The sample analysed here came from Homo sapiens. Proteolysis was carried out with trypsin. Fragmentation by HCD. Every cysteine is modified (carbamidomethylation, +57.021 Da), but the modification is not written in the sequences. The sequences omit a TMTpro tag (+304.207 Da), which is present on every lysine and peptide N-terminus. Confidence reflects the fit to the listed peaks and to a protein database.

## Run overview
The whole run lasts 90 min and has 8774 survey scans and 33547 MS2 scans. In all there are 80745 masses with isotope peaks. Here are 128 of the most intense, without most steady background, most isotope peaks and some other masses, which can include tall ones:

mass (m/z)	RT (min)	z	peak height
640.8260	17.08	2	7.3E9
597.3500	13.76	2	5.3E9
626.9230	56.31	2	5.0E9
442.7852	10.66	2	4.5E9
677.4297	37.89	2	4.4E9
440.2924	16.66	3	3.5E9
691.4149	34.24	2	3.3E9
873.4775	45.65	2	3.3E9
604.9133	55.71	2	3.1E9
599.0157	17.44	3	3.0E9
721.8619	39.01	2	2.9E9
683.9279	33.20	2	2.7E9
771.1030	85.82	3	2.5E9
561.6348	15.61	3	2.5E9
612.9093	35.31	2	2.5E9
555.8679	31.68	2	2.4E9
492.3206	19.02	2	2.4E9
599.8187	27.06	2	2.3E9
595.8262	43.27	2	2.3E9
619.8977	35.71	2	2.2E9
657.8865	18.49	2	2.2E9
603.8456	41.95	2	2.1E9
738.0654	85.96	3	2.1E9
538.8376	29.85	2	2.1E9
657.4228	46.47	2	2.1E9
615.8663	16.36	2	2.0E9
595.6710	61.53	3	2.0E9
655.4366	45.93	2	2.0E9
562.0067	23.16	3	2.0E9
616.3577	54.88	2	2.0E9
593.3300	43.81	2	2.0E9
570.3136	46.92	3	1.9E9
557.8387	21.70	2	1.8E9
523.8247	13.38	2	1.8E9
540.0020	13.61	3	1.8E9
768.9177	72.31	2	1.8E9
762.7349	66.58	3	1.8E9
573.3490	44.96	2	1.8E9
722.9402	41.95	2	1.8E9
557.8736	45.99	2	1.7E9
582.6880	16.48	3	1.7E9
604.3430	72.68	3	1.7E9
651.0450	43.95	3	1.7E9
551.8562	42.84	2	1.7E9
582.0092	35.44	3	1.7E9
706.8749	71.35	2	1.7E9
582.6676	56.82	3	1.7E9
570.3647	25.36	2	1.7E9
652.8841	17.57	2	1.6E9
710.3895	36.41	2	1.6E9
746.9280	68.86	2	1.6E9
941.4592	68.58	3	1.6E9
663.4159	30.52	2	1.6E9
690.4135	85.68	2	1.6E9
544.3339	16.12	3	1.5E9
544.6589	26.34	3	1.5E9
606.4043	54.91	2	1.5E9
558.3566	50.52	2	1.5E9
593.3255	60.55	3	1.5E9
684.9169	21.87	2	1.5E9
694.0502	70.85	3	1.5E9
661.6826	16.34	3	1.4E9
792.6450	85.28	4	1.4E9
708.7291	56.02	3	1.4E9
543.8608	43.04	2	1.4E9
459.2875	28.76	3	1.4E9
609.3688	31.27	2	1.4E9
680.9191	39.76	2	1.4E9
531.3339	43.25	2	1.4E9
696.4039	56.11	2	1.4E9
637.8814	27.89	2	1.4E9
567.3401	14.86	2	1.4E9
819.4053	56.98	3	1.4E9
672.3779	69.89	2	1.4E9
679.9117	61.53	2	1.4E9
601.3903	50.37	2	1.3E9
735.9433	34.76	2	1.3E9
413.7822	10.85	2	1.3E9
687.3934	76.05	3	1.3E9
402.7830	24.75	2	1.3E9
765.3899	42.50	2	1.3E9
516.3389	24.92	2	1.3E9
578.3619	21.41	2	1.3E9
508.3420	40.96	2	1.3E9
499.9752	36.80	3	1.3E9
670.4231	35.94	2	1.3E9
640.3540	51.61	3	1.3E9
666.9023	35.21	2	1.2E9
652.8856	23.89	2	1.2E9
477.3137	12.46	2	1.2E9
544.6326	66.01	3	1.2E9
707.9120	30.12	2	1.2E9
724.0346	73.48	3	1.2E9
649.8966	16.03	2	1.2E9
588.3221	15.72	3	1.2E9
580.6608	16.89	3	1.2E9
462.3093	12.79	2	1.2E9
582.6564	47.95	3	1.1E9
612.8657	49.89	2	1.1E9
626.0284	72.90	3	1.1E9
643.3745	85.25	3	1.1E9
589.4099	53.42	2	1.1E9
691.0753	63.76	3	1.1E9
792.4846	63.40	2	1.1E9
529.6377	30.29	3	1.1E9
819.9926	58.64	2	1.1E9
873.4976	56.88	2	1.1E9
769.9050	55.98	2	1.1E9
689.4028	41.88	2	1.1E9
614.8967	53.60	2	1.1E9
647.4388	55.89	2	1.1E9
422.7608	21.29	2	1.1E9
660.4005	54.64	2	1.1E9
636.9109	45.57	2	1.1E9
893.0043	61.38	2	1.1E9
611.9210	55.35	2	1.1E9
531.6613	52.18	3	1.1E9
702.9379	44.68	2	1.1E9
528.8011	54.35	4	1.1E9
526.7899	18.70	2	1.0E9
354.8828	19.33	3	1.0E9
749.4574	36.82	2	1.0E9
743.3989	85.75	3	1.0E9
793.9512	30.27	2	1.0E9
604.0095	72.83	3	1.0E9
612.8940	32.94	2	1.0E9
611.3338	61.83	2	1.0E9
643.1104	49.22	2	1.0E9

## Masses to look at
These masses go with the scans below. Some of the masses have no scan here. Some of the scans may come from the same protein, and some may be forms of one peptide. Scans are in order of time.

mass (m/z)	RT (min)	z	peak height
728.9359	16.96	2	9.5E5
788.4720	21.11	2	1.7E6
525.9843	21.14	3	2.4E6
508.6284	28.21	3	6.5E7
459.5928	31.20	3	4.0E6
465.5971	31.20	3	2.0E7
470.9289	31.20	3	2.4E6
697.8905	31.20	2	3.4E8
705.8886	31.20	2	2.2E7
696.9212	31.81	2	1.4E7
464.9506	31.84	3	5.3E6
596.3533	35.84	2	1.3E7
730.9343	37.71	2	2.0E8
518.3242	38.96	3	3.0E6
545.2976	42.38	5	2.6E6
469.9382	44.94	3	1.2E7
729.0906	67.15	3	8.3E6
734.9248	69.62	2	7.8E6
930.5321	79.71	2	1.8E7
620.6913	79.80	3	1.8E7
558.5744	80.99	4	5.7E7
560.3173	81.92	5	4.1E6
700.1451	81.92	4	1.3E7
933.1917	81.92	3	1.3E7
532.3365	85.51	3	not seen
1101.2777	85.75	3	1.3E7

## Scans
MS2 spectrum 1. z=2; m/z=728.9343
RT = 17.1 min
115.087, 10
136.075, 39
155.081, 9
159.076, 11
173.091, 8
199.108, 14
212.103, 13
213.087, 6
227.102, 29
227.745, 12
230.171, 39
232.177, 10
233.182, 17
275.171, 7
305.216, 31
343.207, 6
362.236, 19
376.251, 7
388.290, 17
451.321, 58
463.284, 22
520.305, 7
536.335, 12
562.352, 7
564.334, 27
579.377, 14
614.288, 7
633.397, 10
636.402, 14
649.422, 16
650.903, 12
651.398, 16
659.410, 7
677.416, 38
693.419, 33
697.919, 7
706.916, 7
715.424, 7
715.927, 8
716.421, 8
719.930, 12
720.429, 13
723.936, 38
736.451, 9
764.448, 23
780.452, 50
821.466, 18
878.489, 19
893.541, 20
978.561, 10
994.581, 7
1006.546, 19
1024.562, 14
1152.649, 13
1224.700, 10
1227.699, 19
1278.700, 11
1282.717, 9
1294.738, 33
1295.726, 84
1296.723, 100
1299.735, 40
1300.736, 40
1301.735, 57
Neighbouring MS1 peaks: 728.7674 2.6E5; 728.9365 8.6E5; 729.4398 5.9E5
Sequence: GTTLSGGQK
ID confidence: 0.99
Source protein: ATP-binding cassette sub-family C member 4 (ABCC4, O15439) (or a close relative)
Fragment assignments: y1 451.321 | y2 579.377 | y3 636.402 | y4 693.419 | y5 780.452 | y6 893.541 | y7 994.581 | b1 362.236 | b2 463.284 | b3 564.334 | b4 677.416 | b5 764.448 | b6 821.466 | b7 878.489 | b8 1006.546 | y2-NH3 562.352 | b4-H2O 659.410 | a3 536.335 | a4 649.422 | a5 736.451 | precursor-H2O²⁺ 719.930 | precursor-NH3²⁺ 720.429 | intact tag 305.216

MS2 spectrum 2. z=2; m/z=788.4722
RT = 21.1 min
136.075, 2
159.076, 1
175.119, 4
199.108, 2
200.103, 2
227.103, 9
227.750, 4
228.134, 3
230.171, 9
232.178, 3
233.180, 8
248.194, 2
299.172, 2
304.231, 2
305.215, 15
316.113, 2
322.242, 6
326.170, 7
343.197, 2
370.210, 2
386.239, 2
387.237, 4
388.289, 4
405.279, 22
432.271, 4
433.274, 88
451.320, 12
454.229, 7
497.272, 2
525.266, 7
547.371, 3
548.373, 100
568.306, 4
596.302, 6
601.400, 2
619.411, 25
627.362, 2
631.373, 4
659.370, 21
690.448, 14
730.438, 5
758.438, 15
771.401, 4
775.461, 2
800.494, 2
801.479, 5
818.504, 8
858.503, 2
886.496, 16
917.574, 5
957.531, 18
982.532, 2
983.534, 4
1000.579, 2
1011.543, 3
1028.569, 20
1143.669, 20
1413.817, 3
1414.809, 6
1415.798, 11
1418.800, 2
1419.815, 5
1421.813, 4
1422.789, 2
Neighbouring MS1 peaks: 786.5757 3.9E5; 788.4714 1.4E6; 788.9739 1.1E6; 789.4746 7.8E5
Sequence: QPEVQAAPK
ID confidence: 0.99
Source protein: Coiled-coil domain-containing protein 137 (CCDC137, Q6PK04)
Fragment assignments: y1 451.320 | y2 548.373 | y3 619.411 | y4 690.448 | y5 818.504 | y6 917.574 | y8 1143.669 | b1 433.274 | b3 659.370 | b4 758.438 | b5 886.496 | b6 957.531 | b7 1028.569 | y3-H2O 601.400 | y5-NH3 801.479 | b7-NH3 1011.543 | a1 405.279 | a3 631.373 | a4 730.438 | a5 858.503 | a7 1000.579 | int. PE-CO 199.108 | int. QA 200.103 | int. PE 227.103 | int. VQ 228.134 | int. VQA 299.172 | int. PEV 326.170 | int. VQAA 370.210 | int. PEVQ 454.229 | int. PEVQA 525.266 | int. PEVQAA 596.302 | intact tag 305.215

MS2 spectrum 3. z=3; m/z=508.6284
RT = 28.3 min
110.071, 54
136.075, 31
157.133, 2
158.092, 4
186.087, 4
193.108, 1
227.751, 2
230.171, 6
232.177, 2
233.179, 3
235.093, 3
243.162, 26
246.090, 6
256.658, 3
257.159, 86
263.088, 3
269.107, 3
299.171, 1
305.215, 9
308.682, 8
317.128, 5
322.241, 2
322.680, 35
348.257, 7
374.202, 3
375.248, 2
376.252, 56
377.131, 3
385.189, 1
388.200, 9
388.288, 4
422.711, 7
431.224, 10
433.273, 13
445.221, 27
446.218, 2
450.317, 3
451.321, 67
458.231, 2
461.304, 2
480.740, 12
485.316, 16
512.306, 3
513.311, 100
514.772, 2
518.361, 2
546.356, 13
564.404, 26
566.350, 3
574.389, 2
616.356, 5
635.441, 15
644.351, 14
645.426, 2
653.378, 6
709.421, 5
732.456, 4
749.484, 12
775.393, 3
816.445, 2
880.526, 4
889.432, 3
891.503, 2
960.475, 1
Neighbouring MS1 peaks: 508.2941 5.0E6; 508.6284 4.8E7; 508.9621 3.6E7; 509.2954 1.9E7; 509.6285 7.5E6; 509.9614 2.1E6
Sequence: AHMMNAIK
ID confidence: 0.99
Source protein: Probable rRNA-processing protein EBP2 (EBNA1BP2, Q99848)
Fragment assignments: y1 451.321 | y2 564.404 | y3 635.441 | y4 749.484 | y4²⁺ 375.248 | y5 880.526 | b1 376.252 | b2 513.311 | b2²⁺ 257.159 | b3 644.351 | b3²⁺ 322.680 | b4 775.393 | b4²⁺ 388.200 | b5 889.432 | b5²⁺ 445.221 | b6 960.475 | b6²⁺ 480.740 | y4-NH3 732.456 | a1 348.257 | a2 485.316 | a3 616.356 | int. NA-CO 158.092 | int. NA 186.087 | int. MM-CO 235.093 | int. MN 246.090 | int. MM 263.088 | int. HM 269.107 | int. NAI 299.171 | int. MNA 317.128 | int. MMN 377.131 | H immonium 110.071 | intact tag 305.215

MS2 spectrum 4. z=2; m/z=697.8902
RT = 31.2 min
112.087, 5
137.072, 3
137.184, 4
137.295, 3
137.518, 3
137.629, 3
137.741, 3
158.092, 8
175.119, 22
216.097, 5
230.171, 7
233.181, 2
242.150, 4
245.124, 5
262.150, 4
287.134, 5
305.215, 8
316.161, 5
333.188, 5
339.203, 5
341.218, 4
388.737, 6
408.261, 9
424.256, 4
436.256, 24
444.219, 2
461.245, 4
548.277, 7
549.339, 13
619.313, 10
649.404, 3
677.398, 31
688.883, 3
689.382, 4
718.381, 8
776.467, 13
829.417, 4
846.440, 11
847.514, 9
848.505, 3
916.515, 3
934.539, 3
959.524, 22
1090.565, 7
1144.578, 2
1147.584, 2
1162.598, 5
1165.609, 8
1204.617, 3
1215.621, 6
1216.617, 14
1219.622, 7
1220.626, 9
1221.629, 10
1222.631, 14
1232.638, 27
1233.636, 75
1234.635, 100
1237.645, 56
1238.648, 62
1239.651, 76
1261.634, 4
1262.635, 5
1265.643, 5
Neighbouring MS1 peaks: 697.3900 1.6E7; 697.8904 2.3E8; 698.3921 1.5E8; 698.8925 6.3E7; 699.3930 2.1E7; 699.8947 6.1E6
Sequence: MLQVASQASR
ID confidence: 0.99
Source protein: WW domain-binding protein 2 (WBP2, Q969T9)
Fragment assignments: y1 175.119 | y2 262.150 | y3 333.188 | y4 461.245 | y5 548.277 | y6 619.313 | y7 718.381 | y8 846.440 | y9 959.524 | b1 436.256 | b2 549.339 | b3 677.398 | b4 776.467 | b6 934.539 | y1-NH3 158.092 | y2-NH3 245.124 | y3-NH3 316.161 | y4-NH3 444.219 | y8-NH3 829.417 | b6-H2O 916.515 | a1 408.261 | a3 649.404 | precursor-H2O²⁺ 688.883 | precursor-NH3²⁺ 689.382 | int. ASQ 287.134 | int. LQV 341.218 | R-NH3 immonium 112.087 | intact tag 305.215

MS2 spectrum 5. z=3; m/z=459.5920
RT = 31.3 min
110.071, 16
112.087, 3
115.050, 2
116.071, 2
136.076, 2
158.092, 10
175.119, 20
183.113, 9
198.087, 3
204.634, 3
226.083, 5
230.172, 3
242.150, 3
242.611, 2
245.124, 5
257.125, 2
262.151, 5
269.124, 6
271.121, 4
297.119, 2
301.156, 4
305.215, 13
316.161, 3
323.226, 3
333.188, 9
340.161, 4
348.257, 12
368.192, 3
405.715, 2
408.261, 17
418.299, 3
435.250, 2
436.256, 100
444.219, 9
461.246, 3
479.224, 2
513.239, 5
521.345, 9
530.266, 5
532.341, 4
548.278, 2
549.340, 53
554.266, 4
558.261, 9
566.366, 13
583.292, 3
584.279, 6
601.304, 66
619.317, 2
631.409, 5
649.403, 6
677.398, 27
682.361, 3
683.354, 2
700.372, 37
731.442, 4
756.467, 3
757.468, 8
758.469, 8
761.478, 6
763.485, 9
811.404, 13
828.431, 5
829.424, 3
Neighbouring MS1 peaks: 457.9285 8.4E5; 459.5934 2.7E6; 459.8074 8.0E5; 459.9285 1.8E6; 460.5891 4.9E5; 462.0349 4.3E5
Sequence: unassigned

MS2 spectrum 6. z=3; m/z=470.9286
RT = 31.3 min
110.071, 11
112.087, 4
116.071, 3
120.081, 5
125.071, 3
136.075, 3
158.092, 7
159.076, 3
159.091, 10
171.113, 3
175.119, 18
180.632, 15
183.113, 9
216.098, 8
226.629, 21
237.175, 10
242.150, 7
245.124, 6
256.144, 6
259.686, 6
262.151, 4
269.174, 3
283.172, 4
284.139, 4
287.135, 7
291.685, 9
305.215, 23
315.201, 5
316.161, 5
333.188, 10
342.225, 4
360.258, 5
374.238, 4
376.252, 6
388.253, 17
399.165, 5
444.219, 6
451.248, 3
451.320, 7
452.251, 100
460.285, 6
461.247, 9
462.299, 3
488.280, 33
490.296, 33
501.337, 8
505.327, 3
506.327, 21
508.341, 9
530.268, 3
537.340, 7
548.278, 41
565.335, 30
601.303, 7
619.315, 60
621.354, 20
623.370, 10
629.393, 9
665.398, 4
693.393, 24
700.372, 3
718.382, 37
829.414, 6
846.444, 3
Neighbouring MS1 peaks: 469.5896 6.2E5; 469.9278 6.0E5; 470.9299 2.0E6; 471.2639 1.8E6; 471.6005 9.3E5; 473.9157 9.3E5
Relative to scan 4, this peptide measures about 16.00 Da heavier. Shared peaks include scan 4's y1, y2, y3, y4, y5, y6, y7 and y8. Shifted by that mass: scan 4's b1 to 452.251, b2 to 565.335, b3 to 693.393.
Sequence: M[Oxidation]LQVASQASR
ID confidence: 0.99
Source protein: WW domain-binding protein 2 (WBP2, Q969T9)
Fragment assignments: y1 175.119 | y2 262.151 | y3 333.188 | y4 461.247 | y5 548.278 | y6 619.315 | y7 718.382 | y8 846.444 | b1 452.251 | b2 565.335 | b3 693.393 | y1-NH3 158.092 | y2-NH3 245.124 | y3-NH3 316.161 | y4-NH3 444.219 | y5-H2O 530.268 | y6-H2O 601.303 | y7-H2O 700.372 | y8-NH3 829.414 | b2-CH4SO 501.337 | b3-CH4SO 629.393 | a2 537.340 | a3 665.398 | int. AS 159.076 | int. VA 171.113 | int. SQ 216.098 | int. LQ 242.150 | int. ASQ 287.135 | R-NH3 immonium 112.087 | intact tag 305.215

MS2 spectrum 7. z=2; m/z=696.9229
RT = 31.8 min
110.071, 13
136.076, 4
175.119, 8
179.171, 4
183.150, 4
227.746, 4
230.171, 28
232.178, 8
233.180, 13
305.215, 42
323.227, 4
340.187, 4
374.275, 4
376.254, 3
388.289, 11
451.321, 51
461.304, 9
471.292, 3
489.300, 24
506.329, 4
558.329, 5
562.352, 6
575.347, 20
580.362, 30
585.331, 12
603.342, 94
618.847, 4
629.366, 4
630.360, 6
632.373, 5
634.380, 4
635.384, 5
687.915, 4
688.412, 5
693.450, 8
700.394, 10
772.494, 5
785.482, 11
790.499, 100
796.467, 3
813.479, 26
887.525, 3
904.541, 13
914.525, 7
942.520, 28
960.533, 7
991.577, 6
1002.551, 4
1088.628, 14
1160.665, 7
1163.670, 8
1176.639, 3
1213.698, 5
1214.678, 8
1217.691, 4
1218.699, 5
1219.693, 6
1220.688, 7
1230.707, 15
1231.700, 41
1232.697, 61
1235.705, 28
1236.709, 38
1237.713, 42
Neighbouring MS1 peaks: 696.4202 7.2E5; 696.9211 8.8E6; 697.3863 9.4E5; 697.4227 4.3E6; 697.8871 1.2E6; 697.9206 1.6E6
Sequence: PSNPLEK
ID confidence: 0.99
Source protein: Protein phosphatase 1A (PPM1A, P35813)
Fragment assignments: y1 451.321 | y2 580.362 | y3 693.450 | y4 790.499 | y5 904.541 | y6 991.577 | b2 489.300 | b3 603.342 | b4 700.394 | b5 813.479 | b6 942.520 | y2-H2O 562.352 | y4-H2O 772.494 | b2-H2O 471.292 | b3-H2O 585.331 | a1 374.275 | a2 461.304 | a3 575.347 | a5 785.482 | a6 914.525 | precursor-H2O²⁺ 687.915 | precursor-NH3²⁺ 688.412 | int. PLE 340.187 | intact tag 305.215

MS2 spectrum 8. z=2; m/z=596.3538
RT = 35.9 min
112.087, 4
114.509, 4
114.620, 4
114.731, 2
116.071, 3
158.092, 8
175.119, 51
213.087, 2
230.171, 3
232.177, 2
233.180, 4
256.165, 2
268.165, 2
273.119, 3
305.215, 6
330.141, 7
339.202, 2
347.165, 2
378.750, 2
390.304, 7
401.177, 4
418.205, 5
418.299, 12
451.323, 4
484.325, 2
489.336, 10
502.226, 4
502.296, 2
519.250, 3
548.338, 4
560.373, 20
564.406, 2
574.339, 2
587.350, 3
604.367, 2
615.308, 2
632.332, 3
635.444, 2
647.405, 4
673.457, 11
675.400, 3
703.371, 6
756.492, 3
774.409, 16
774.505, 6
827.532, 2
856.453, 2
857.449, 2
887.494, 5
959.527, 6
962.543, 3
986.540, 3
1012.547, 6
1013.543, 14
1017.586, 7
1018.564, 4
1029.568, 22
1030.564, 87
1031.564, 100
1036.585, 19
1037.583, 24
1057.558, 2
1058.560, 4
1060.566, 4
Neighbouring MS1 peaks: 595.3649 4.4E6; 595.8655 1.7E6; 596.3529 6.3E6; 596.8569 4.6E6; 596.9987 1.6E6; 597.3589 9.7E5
Sequence: LAALTAGDR
ID confidence: 0.99
Source protein: Carnitine O-palmitoyltransferase 1, liver isoform (CPT1A, P50416)
Fragment assignments: y1 175.119 | y3 347.165 | y4 418.205 | y5 519.250 | y6 632.332 | y7 703.371 | y8 774.409 | b1 418.299 | b2 489.336 | b3 560.373 | b4 673.457 | b5 774.505 | b8 1017.586 | y1-NH3 158.092 | y2-NH3 273.119 | y3-NH3 330.141 | y4-NH3 401.177 | y5-NH3 502.226 | y6-NH3 615.308 | b5-H2O 756.492 | b6-H2O 827.532 | a1 390.304 | precursor-H2O²⁺ 587.350 | int. AAL 256.165 | R-NH3 immonium 112.087 | intact tag 305.215

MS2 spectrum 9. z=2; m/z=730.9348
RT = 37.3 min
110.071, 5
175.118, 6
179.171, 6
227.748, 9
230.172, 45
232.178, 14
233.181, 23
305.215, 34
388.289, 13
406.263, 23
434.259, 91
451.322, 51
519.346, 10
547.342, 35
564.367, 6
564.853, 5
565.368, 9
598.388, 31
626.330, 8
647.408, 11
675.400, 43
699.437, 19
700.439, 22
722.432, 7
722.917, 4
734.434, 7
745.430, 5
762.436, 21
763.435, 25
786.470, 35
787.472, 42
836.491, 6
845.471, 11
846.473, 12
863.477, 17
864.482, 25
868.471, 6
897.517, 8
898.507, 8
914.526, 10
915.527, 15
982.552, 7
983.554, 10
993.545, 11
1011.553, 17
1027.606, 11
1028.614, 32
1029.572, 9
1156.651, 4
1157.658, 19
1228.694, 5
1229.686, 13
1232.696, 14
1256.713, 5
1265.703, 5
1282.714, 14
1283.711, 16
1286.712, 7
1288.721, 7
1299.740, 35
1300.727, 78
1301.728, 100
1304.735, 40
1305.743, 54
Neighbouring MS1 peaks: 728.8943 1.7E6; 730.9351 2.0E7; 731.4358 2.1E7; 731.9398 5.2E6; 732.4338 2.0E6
Sequence: ELQSTFK
ID confidence: 0.99
Source protein: EF-hand domain-containing protein D2 (EFHD2, Q96C19)
Fragment assignments: y1 451.322 | y2 598.388 | y3 699.437 | y4 786.470 | y5 914.526 | y6 1027.606 | b1 434.259 | b2 547.342 | b3 675.400 | b4 762.436 | b5 863.477 | b5-H2O 845.471 | a1 406.263 | a2 519.346 | a3 647.408 | a4 734.434 | precursor-NH3²⁺ 722.432 | intact tag 305.215 | b5-H2O iso1 846.473

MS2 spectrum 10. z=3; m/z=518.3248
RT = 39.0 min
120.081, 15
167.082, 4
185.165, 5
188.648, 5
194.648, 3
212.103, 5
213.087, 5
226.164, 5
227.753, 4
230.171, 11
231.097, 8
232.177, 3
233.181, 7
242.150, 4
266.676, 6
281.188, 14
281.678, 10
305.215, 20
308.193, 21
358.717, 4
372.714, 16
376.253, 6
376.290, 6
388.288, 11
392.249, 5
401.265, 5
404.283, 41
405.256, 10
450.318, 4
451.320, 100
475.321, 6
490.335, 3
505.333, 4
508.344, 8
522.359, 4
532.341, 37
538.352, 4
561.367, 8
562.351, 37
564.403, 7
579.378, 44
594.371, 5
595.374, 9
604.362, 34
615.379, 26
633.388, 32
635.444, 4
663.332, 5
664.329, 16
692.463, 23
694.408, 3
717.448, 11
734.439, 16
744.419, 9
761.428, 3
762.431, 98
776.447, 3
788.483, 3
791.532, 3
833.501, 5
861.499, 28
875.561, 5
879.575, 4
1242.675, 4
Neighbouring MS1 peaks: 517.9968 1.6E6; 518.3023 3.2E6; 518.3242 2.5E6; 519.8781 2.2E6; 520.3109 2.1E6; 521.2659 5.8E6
Sequence: VQTEVLQK
ID confidence: 0.99
Source protein: Probable rRNA-processing protein EBP2 (EBNA1BP2, Q99848)
Fragment assignments: y1 451.320 | y1²⁺ 226.164 | y2 579.378 | y3 692.463 | y4 791.532 | b1 404.283 | b2 532.341 | b3 633.388 | b4 762.431 | b5 861.499 | y2-H2O 561.367 | y2-NH3 562.351 | y2-NH3²⁺ 281.678 | b3-H2O 615.379 | b4-H2O 744.419 | a1 376.290 | a4 734.439 | a5 833.501 | int. TE-H2O 213.087 | int. TE 231.097 | int. LQ 242.150 | intact tag 305.215

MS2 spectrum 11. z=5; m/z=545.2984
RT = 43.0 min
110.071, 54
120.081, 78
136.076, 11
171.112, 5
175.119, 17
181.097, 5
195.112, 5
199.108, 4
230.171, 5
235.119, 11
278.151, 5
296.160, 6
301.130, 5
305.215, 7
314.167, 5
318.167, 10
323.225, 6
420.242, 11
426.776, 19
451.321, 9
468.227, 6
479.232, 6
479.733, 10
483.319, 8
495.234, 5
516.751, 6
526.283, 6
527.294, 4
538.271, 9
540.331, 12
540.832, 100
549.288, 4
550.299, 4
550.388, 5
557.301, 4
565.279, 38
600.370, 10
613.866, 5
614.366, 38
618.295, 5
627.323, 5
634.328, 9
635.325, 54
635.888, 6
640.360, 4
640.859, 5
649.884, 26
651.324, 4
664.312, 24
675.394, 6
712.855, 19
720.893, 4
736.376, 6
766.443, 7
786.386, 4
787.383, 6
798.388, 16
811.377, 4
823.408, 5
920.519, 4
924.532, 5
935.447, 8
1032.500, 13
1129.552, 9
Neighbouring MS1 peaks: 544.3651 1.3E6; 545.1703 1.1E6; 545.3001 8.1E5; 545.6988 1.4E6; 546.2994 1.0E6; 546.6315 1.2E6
Sequence: DKLDFAPPTPPHYPPHER
ID confidence: 0.99
Source protein: Dynein axonemal assembly factor 5 (DNAAF5, Q86Y56)
Fragment assignments: y1 175.119 | y4 538.271 | y5 635.325 | y5²⁺ 318.167 | y6 798.388 | y7 935.447 | y7²⁺ 468.227 | y8 1032.500 | y8²⁺ 516.751 | y9 1129.552 | y9²⁺ 565.279 | y12²⁺ 712.855 | b1 420.242 | b2²⁺ 426.776 | b3²⁺ 483.319 | b4²⁺ 540.832 | b5²⁺ 614.366 | b6²⁺ 649.884 | y5-NH3 618.295 | int. PT-CO 171.112 | int. PT-H2O 181.097 | int. PP 195.112 | int. PT 199.108 | int. PH 235.119 | int. PPT-H2O 278.151 | int. PPT 296.160 | int. HY 301.130 | int. PPHY 495.234 | int. PPTPPH 627.323 | H immonium 110.071 | F immonium 120.081 | Y immonium 136.076 | intact tag 305.215

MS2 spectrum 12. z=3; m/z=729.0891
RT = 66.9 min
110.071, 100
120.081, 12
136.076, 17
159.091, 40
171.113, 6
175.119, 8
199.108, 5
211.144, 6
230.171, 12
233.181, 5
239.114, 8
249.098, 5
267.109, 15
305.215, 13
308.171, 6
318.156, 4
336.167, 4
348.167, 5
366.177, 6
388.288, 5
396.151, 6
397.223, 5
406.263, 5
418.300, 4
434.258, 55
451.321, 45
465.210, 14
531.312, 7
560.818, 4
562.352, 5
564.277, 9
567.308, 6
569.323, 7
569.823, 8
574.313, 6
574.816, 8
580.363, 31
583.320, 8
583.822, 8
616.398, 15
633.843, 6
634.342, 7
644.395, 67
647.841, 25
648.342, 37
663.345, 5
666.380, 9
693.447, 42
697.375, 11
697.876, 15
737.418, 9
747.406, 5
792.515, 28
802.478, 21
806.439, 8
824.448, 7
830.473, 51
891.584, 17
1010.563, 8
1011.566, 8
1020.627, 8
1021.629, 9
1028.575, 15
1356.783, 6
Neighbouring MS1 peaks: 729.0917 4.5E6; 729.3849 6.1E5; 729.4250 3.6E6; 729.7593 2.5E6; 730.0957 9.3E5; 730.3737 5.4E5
Sequence: EPLWPTHEVVLEK
ID confidence: 0.99
Source protein: Bromodomain adjacent to zinc finger domain protein 2A (BAZ2A, Q9UIF9)
Fragment assignments: y1 451.321 | y2 580.363 | y3 693.447 | y4 792.515 | y5 891.584 | y6 1020.627 | b1 434.258 | b2 531.312 | b3 644.395 | b4 830.473 | b6 1028.575 | b7²⁺ 583.320 | b8²⁺ 647.841 | b9²⁺ 697.375 | y2-H2O 562.352 | b6-H2O 1010.563 | b7-H2O²⁺ 574.313 | a1 406.263 | a3 616.398 | a4 802.478 | int. PT-CO 171.113 | int. PT 199.108 | int. PL 211.144 | int. TH 239.114 | int. HE-H2O 249.098 | int. HE 267.109 | int. PTH-H2O 318.156 | int. PTH 336.167 | int. HEV-H2O 348.167 | int. HEV 366.177 | int. PLW 397.223 | int. PTHE 465.210 | int. PTHEV 564.277 | int. PTHEVV 663.345 | H immonium 110.071 | W immonium 159.091 | intact tag 305.215 | b7-H2O²⁺ iso1 574.816 | b7²⁺ iso1 583.822 | b8²⁺ iso1 648.342 | b9²⁺ iso1 697.876 | b6-H2O iso1 1011.566 | y6 iso1 1021.629

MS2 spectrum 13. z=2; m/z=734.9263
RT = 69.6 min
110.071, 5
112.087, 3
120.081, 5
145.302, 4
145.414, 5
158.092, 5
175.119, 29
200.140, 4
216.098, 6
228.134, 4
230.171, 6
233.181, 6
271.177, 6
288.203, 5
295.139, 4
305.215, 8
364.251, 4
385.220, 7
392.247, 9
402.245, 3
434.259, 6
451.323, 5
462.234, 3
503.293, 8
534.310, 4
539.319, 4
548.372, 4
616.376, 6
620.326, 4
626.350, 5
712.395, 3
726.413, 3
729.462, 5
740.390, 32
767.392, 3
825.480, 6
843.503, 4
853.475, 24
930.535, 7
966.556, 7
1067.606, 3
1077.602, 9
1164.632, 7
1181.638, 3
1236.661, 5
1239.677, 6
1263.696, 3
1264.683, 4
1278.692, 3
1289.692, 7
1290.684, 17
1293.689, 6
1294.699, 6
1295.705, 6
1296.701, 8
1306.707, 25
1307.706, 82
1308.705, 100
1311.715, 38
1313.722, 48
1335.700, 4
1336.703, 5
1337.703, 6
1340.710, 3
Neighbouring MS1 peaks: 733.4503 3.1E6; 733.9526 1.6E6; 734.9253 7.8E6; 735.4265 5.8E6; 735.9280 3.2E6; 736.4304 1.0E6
Sequence: SFSNLITNLR
ID confidence: 0.99
Source protein: ATP-binding cassette sub-family C member 4 (ABCC4, O15439)
Fragment assignments: y1 175.119 | y2 288.203 | y3 402.245 | y4 503.293 | y5 616.376 | y6 729.462 | y7 843.503 | y8 930.535 | y9 1077.602 | b1 392.247 | b2 539.319 | b3 626.350 | b4 740.390 | b5 853.475 | b6 966.556 | b7 1067.606 | b8 1181.638 | y1-NH3 158.092 | y2-NH3 271.177 | y3-NH3 385.220 | b8-NH3 1164.632 | a1 364.251 | a4 712.395 | a5 825.480 | precursor-NH3²⁺ 726.413 | int. FSNL 462.234 | R-NH3 immonium 112.087 | F immonium 120.081 | intact tag 305.215

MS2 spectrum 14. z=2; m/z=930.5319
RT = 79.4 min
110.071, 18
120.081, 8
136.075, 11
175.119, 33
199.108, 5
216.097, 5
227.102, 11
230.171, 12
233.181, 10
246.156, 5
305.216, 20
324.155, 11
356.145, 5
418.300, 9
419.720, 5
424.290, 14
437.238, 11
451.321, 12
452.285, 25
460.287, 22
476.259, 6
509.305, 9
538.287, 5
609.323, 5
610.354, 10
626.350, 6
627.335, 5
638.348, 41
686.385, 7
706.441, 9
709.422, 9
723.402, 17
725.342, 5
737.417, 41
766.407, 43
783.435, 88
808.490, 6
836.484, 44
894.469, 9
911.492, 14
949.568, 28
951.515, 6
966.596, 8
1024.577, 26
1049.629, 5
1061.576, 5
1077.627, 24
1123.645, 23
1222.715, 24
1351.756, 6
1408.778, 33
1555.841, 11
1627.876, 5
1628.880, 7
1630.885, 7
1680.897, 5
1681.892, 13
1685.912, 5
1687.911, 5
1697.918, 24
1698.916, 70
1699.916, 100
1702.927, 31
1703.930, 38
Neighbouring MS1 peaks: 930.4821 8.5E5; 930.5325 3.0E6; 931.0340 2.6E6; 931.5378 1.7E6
Sequence: FGEVVLQPPELTAR
ID confidence: 0.99
Source protein: Coiled-coil domain-containing protein 137 (CCDC137, Q6PK04)
Fragment assignments: y1 175.119 | y2 246.156 | y4 460.287 | y6 686.385 | y7 783.435 | y8 911.492 | y9 1024.577 | y10 1123.645 | y11 1222.715 | y12 1351.756 | y13 1408.778 | b1 452.285 | b2 509.305 | b3 638.348 | b4 737.417 | b5 836.484 | b6 949.568 | b7 1077.627 | y7-NH3 766.407 | y8-NH3 894.469 | a1 424.290 | a3 610.354 | a4 709.422 | a5 808.490 | a7 1049.629 | int. PE-CO 199.108 | int. PE 227.102 | int. PPE 324.155 | int. PPEL 437.238 | int. PPELT 538.287 | int. PPELTA 609.323 | F immonium 120.081 | intact tag 305.216

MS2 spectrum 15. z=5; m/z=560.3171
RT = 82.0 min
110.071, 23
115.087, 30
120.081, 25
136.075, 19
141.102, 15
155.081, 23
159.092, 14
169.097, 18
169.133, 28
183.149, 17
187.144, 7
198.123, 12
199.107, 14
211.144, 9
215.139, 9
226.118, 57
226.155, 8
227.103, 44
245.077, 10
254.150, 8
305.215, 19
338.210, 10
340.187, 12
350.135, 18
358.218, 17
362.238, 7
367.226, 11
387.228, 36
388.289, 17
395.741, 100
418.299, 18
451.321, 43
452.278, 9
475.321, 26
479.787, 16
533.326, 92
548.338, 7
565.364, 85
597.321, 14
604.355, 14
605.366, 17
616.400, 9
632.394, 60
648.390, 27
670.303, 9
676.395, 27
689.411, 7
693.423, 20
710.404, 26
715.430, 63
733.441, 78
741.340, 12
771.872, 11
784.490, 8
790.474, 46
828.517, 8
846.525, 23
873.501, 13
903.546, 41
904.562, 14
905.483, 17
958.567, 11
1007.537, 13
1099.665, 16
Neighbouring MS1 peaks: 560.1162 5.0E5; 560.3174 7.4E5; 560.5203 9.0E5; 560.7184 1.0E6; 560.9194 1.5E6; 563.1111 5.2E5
Sequence: LDVTLGPVPEIGGSEAPAPQNK
ID confidence: 0.99
Source protein: Probable rRNA-processing protein EBP2 (EBNA1BP2, Q99848)
Fragment assignments: y1 451.321 | y2 565.364 | y3 693.423 | y4 790.474 | y4²⁺ 395.741 | y6 958.567 | y6²⁺ 479.787 | b1 418.299 | b2 533.326 | b3 632.394 | b4 733.441 | b5 846.525 | b6 903.546 | b8 1099.665 | y2-NH3 548.338 | y3-NH3 676.395 | y4-NH3²⁺ 387.228 | b4-H2O 715.430 | b5-H2O 828.517 | int. AP-CO 141.102 | int. GP 155.081 | int. AP 169.097 | int. TL-CO 187.144 | int. PQ-CO 198.123 | int. PE-CO 199.107 | int. TL 215.139 | int. PQ 226.118 | int. PE 227.103 | int. GPV 254.150 | int. PEI 340.187 | intact tag 305.215

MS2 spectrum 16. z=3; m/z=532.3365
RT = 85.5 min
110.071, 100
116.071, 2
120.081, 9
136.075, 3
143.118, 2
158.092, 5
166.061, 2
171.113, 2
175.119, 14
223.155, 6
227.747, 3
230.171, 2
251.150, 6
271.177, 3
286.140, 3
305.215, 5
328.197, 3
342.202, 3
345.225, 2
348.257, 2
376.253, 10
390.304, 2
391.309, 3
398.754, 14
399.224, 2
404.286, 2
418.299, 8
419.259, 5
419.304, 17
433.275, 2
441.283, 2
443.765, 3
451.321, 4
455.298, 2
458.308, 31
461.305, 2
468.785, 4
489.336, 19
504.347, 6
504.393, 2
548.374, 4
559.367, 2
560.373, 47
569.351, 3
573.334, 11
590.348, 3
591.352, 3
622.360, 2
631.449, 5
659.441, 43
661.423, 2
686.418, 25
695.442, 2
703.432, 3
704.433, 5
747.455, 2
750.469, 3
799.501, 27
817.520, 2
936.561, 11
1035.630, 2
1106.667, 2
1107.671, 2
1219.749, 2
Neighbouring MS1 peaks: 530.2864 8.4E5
Sequence: ALAVHLLDLGLR
ID confidence: 0.99
Source protein: Dynein axonemal assembly factor 5 (DNAAF5, Q86Y56)
Fragment assignments: y1 175.119 | y3 345.225 | y4 458.308 | y5 573.334 | y6 686.418 | y7 799.501 | y8 936.561 | y8²⁺ 468.785 | y9 1035.630 | y10 1106.667 | y11 1219.749 | b1 376.253 | b2 489.336 | b3 560.373 | b4 659.441 | b5²⁺ 398.754 | b6²⁺ 455.298 | b8²⁺ 569.351 | y1-NH3 158.092 | y2-NH3 271.177 | y3-NH3 328.197 | y4-NH3 441.283 | a1 348.257 | a4 631.449 | int. AV-CO 143.118 | int. AV 171.113 | int. HL-CO 223.155 | int. HL 251.150 | int. DLG 286.140 | int. LLD 342.202 | int. LDLG 399.224 | H immonium 110.071 | intact tag 305.215 | y10 iso1 1107.671

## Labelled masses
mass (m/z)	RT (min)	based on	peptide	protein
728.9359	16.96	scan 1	GTTLSGGQK	ABCC4 (or a close relative)
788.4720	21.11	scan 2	QPEVQAAPK	CCDC137
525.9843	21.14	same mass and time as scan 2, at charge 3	QPEVQAAPK	CCDC137
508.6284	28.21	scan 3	AHMMNAIK	EBNA1BP2
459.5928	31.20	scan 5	unknown	-
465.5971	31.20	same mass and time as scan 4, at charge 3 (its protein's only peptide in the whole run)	MLQVASQASR	WBP2 (rests on one peptide)
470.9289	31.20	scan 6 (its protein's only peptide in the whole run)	M[Oxidation]LQVASQASR	WBP2 (rests on one peptide)
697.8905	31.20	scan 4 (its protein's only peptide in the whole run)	MLQVASQASR	WBP2 (rests on one peptide)
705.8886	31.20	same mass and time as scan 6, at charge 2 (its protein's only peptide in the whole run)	M[Oxidation]LQVASQASR	WBP2 (rests on one peptide)
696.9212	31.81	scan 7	PSNPLEK	PPM1A
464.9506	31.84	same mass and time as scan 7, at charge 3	PSNPLEK	PPM1A
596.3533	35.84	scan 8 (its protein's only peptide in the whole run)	LAALTAGDR	CPT1A (rests on one peptide)
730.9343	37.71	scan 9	ELQSTFK	EFHD2
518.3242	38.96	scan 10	VQTEVLQK	EBNA1BP2
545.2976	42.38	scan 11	DKLDFAPPTPPHYPPHER	DNAAF5
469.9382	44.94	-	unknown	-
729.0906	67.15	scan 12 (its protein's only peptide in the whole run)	EPLWPTHEVVLEK	BAZ2A (rests on one peptide)
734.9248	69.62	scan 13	SFSNLITNLR	ABCC4
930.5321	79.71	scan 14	FGEVVLQPPELTAR	CCDC137
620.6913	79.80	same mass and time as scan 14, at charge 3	FGEVVLQPPELTAR	CCDC137
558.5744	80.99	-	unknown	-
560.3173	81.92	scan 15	LDVTLGPVPEIGGSEAPAPQNK	EBNA1BP2
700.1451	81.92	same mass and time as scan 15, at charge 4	LDVTLGPVPEIGGSEAPAPQNK	EBNA1BP2
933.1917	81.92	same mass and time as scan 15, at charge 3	LDVTLGPVPEIGGSEAPAPQNK	EBNA1BP2
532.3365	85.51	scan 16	ALAVHLLDLGLR	DNAAF5
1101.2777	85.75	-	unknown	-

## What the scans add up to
- Scans 1 and 13: 2 peptides of ATP-binding cassette sub-family C member 4 (ABCC4, O15439). These scans cover residues 294-303 and 532-540 of its 1325 residues. 1 of the peptides could also come from a close relative.
- Scans 2 and 14: 2 peptides of Coiled-coil domain-containing protein 137 (CCDC137, Q6PK04). These scans cover residues 147-155 and 198-211 of its 289 residues.
- Scans 3, 10 and 15: 3 peptides of Probable rRNA-processing protein EBP2 (EBNA1BP2, Q99848). These scans cover residues 70-91, 180-187 and 193-200 of its 306 residues.
- Scans 11 and 16: 2 peptides of Dynein axonemal assembly factor 5 (DNAAF5, Q86Y56). These scans cover residues 94-105 and 326-343 of its 855 residues.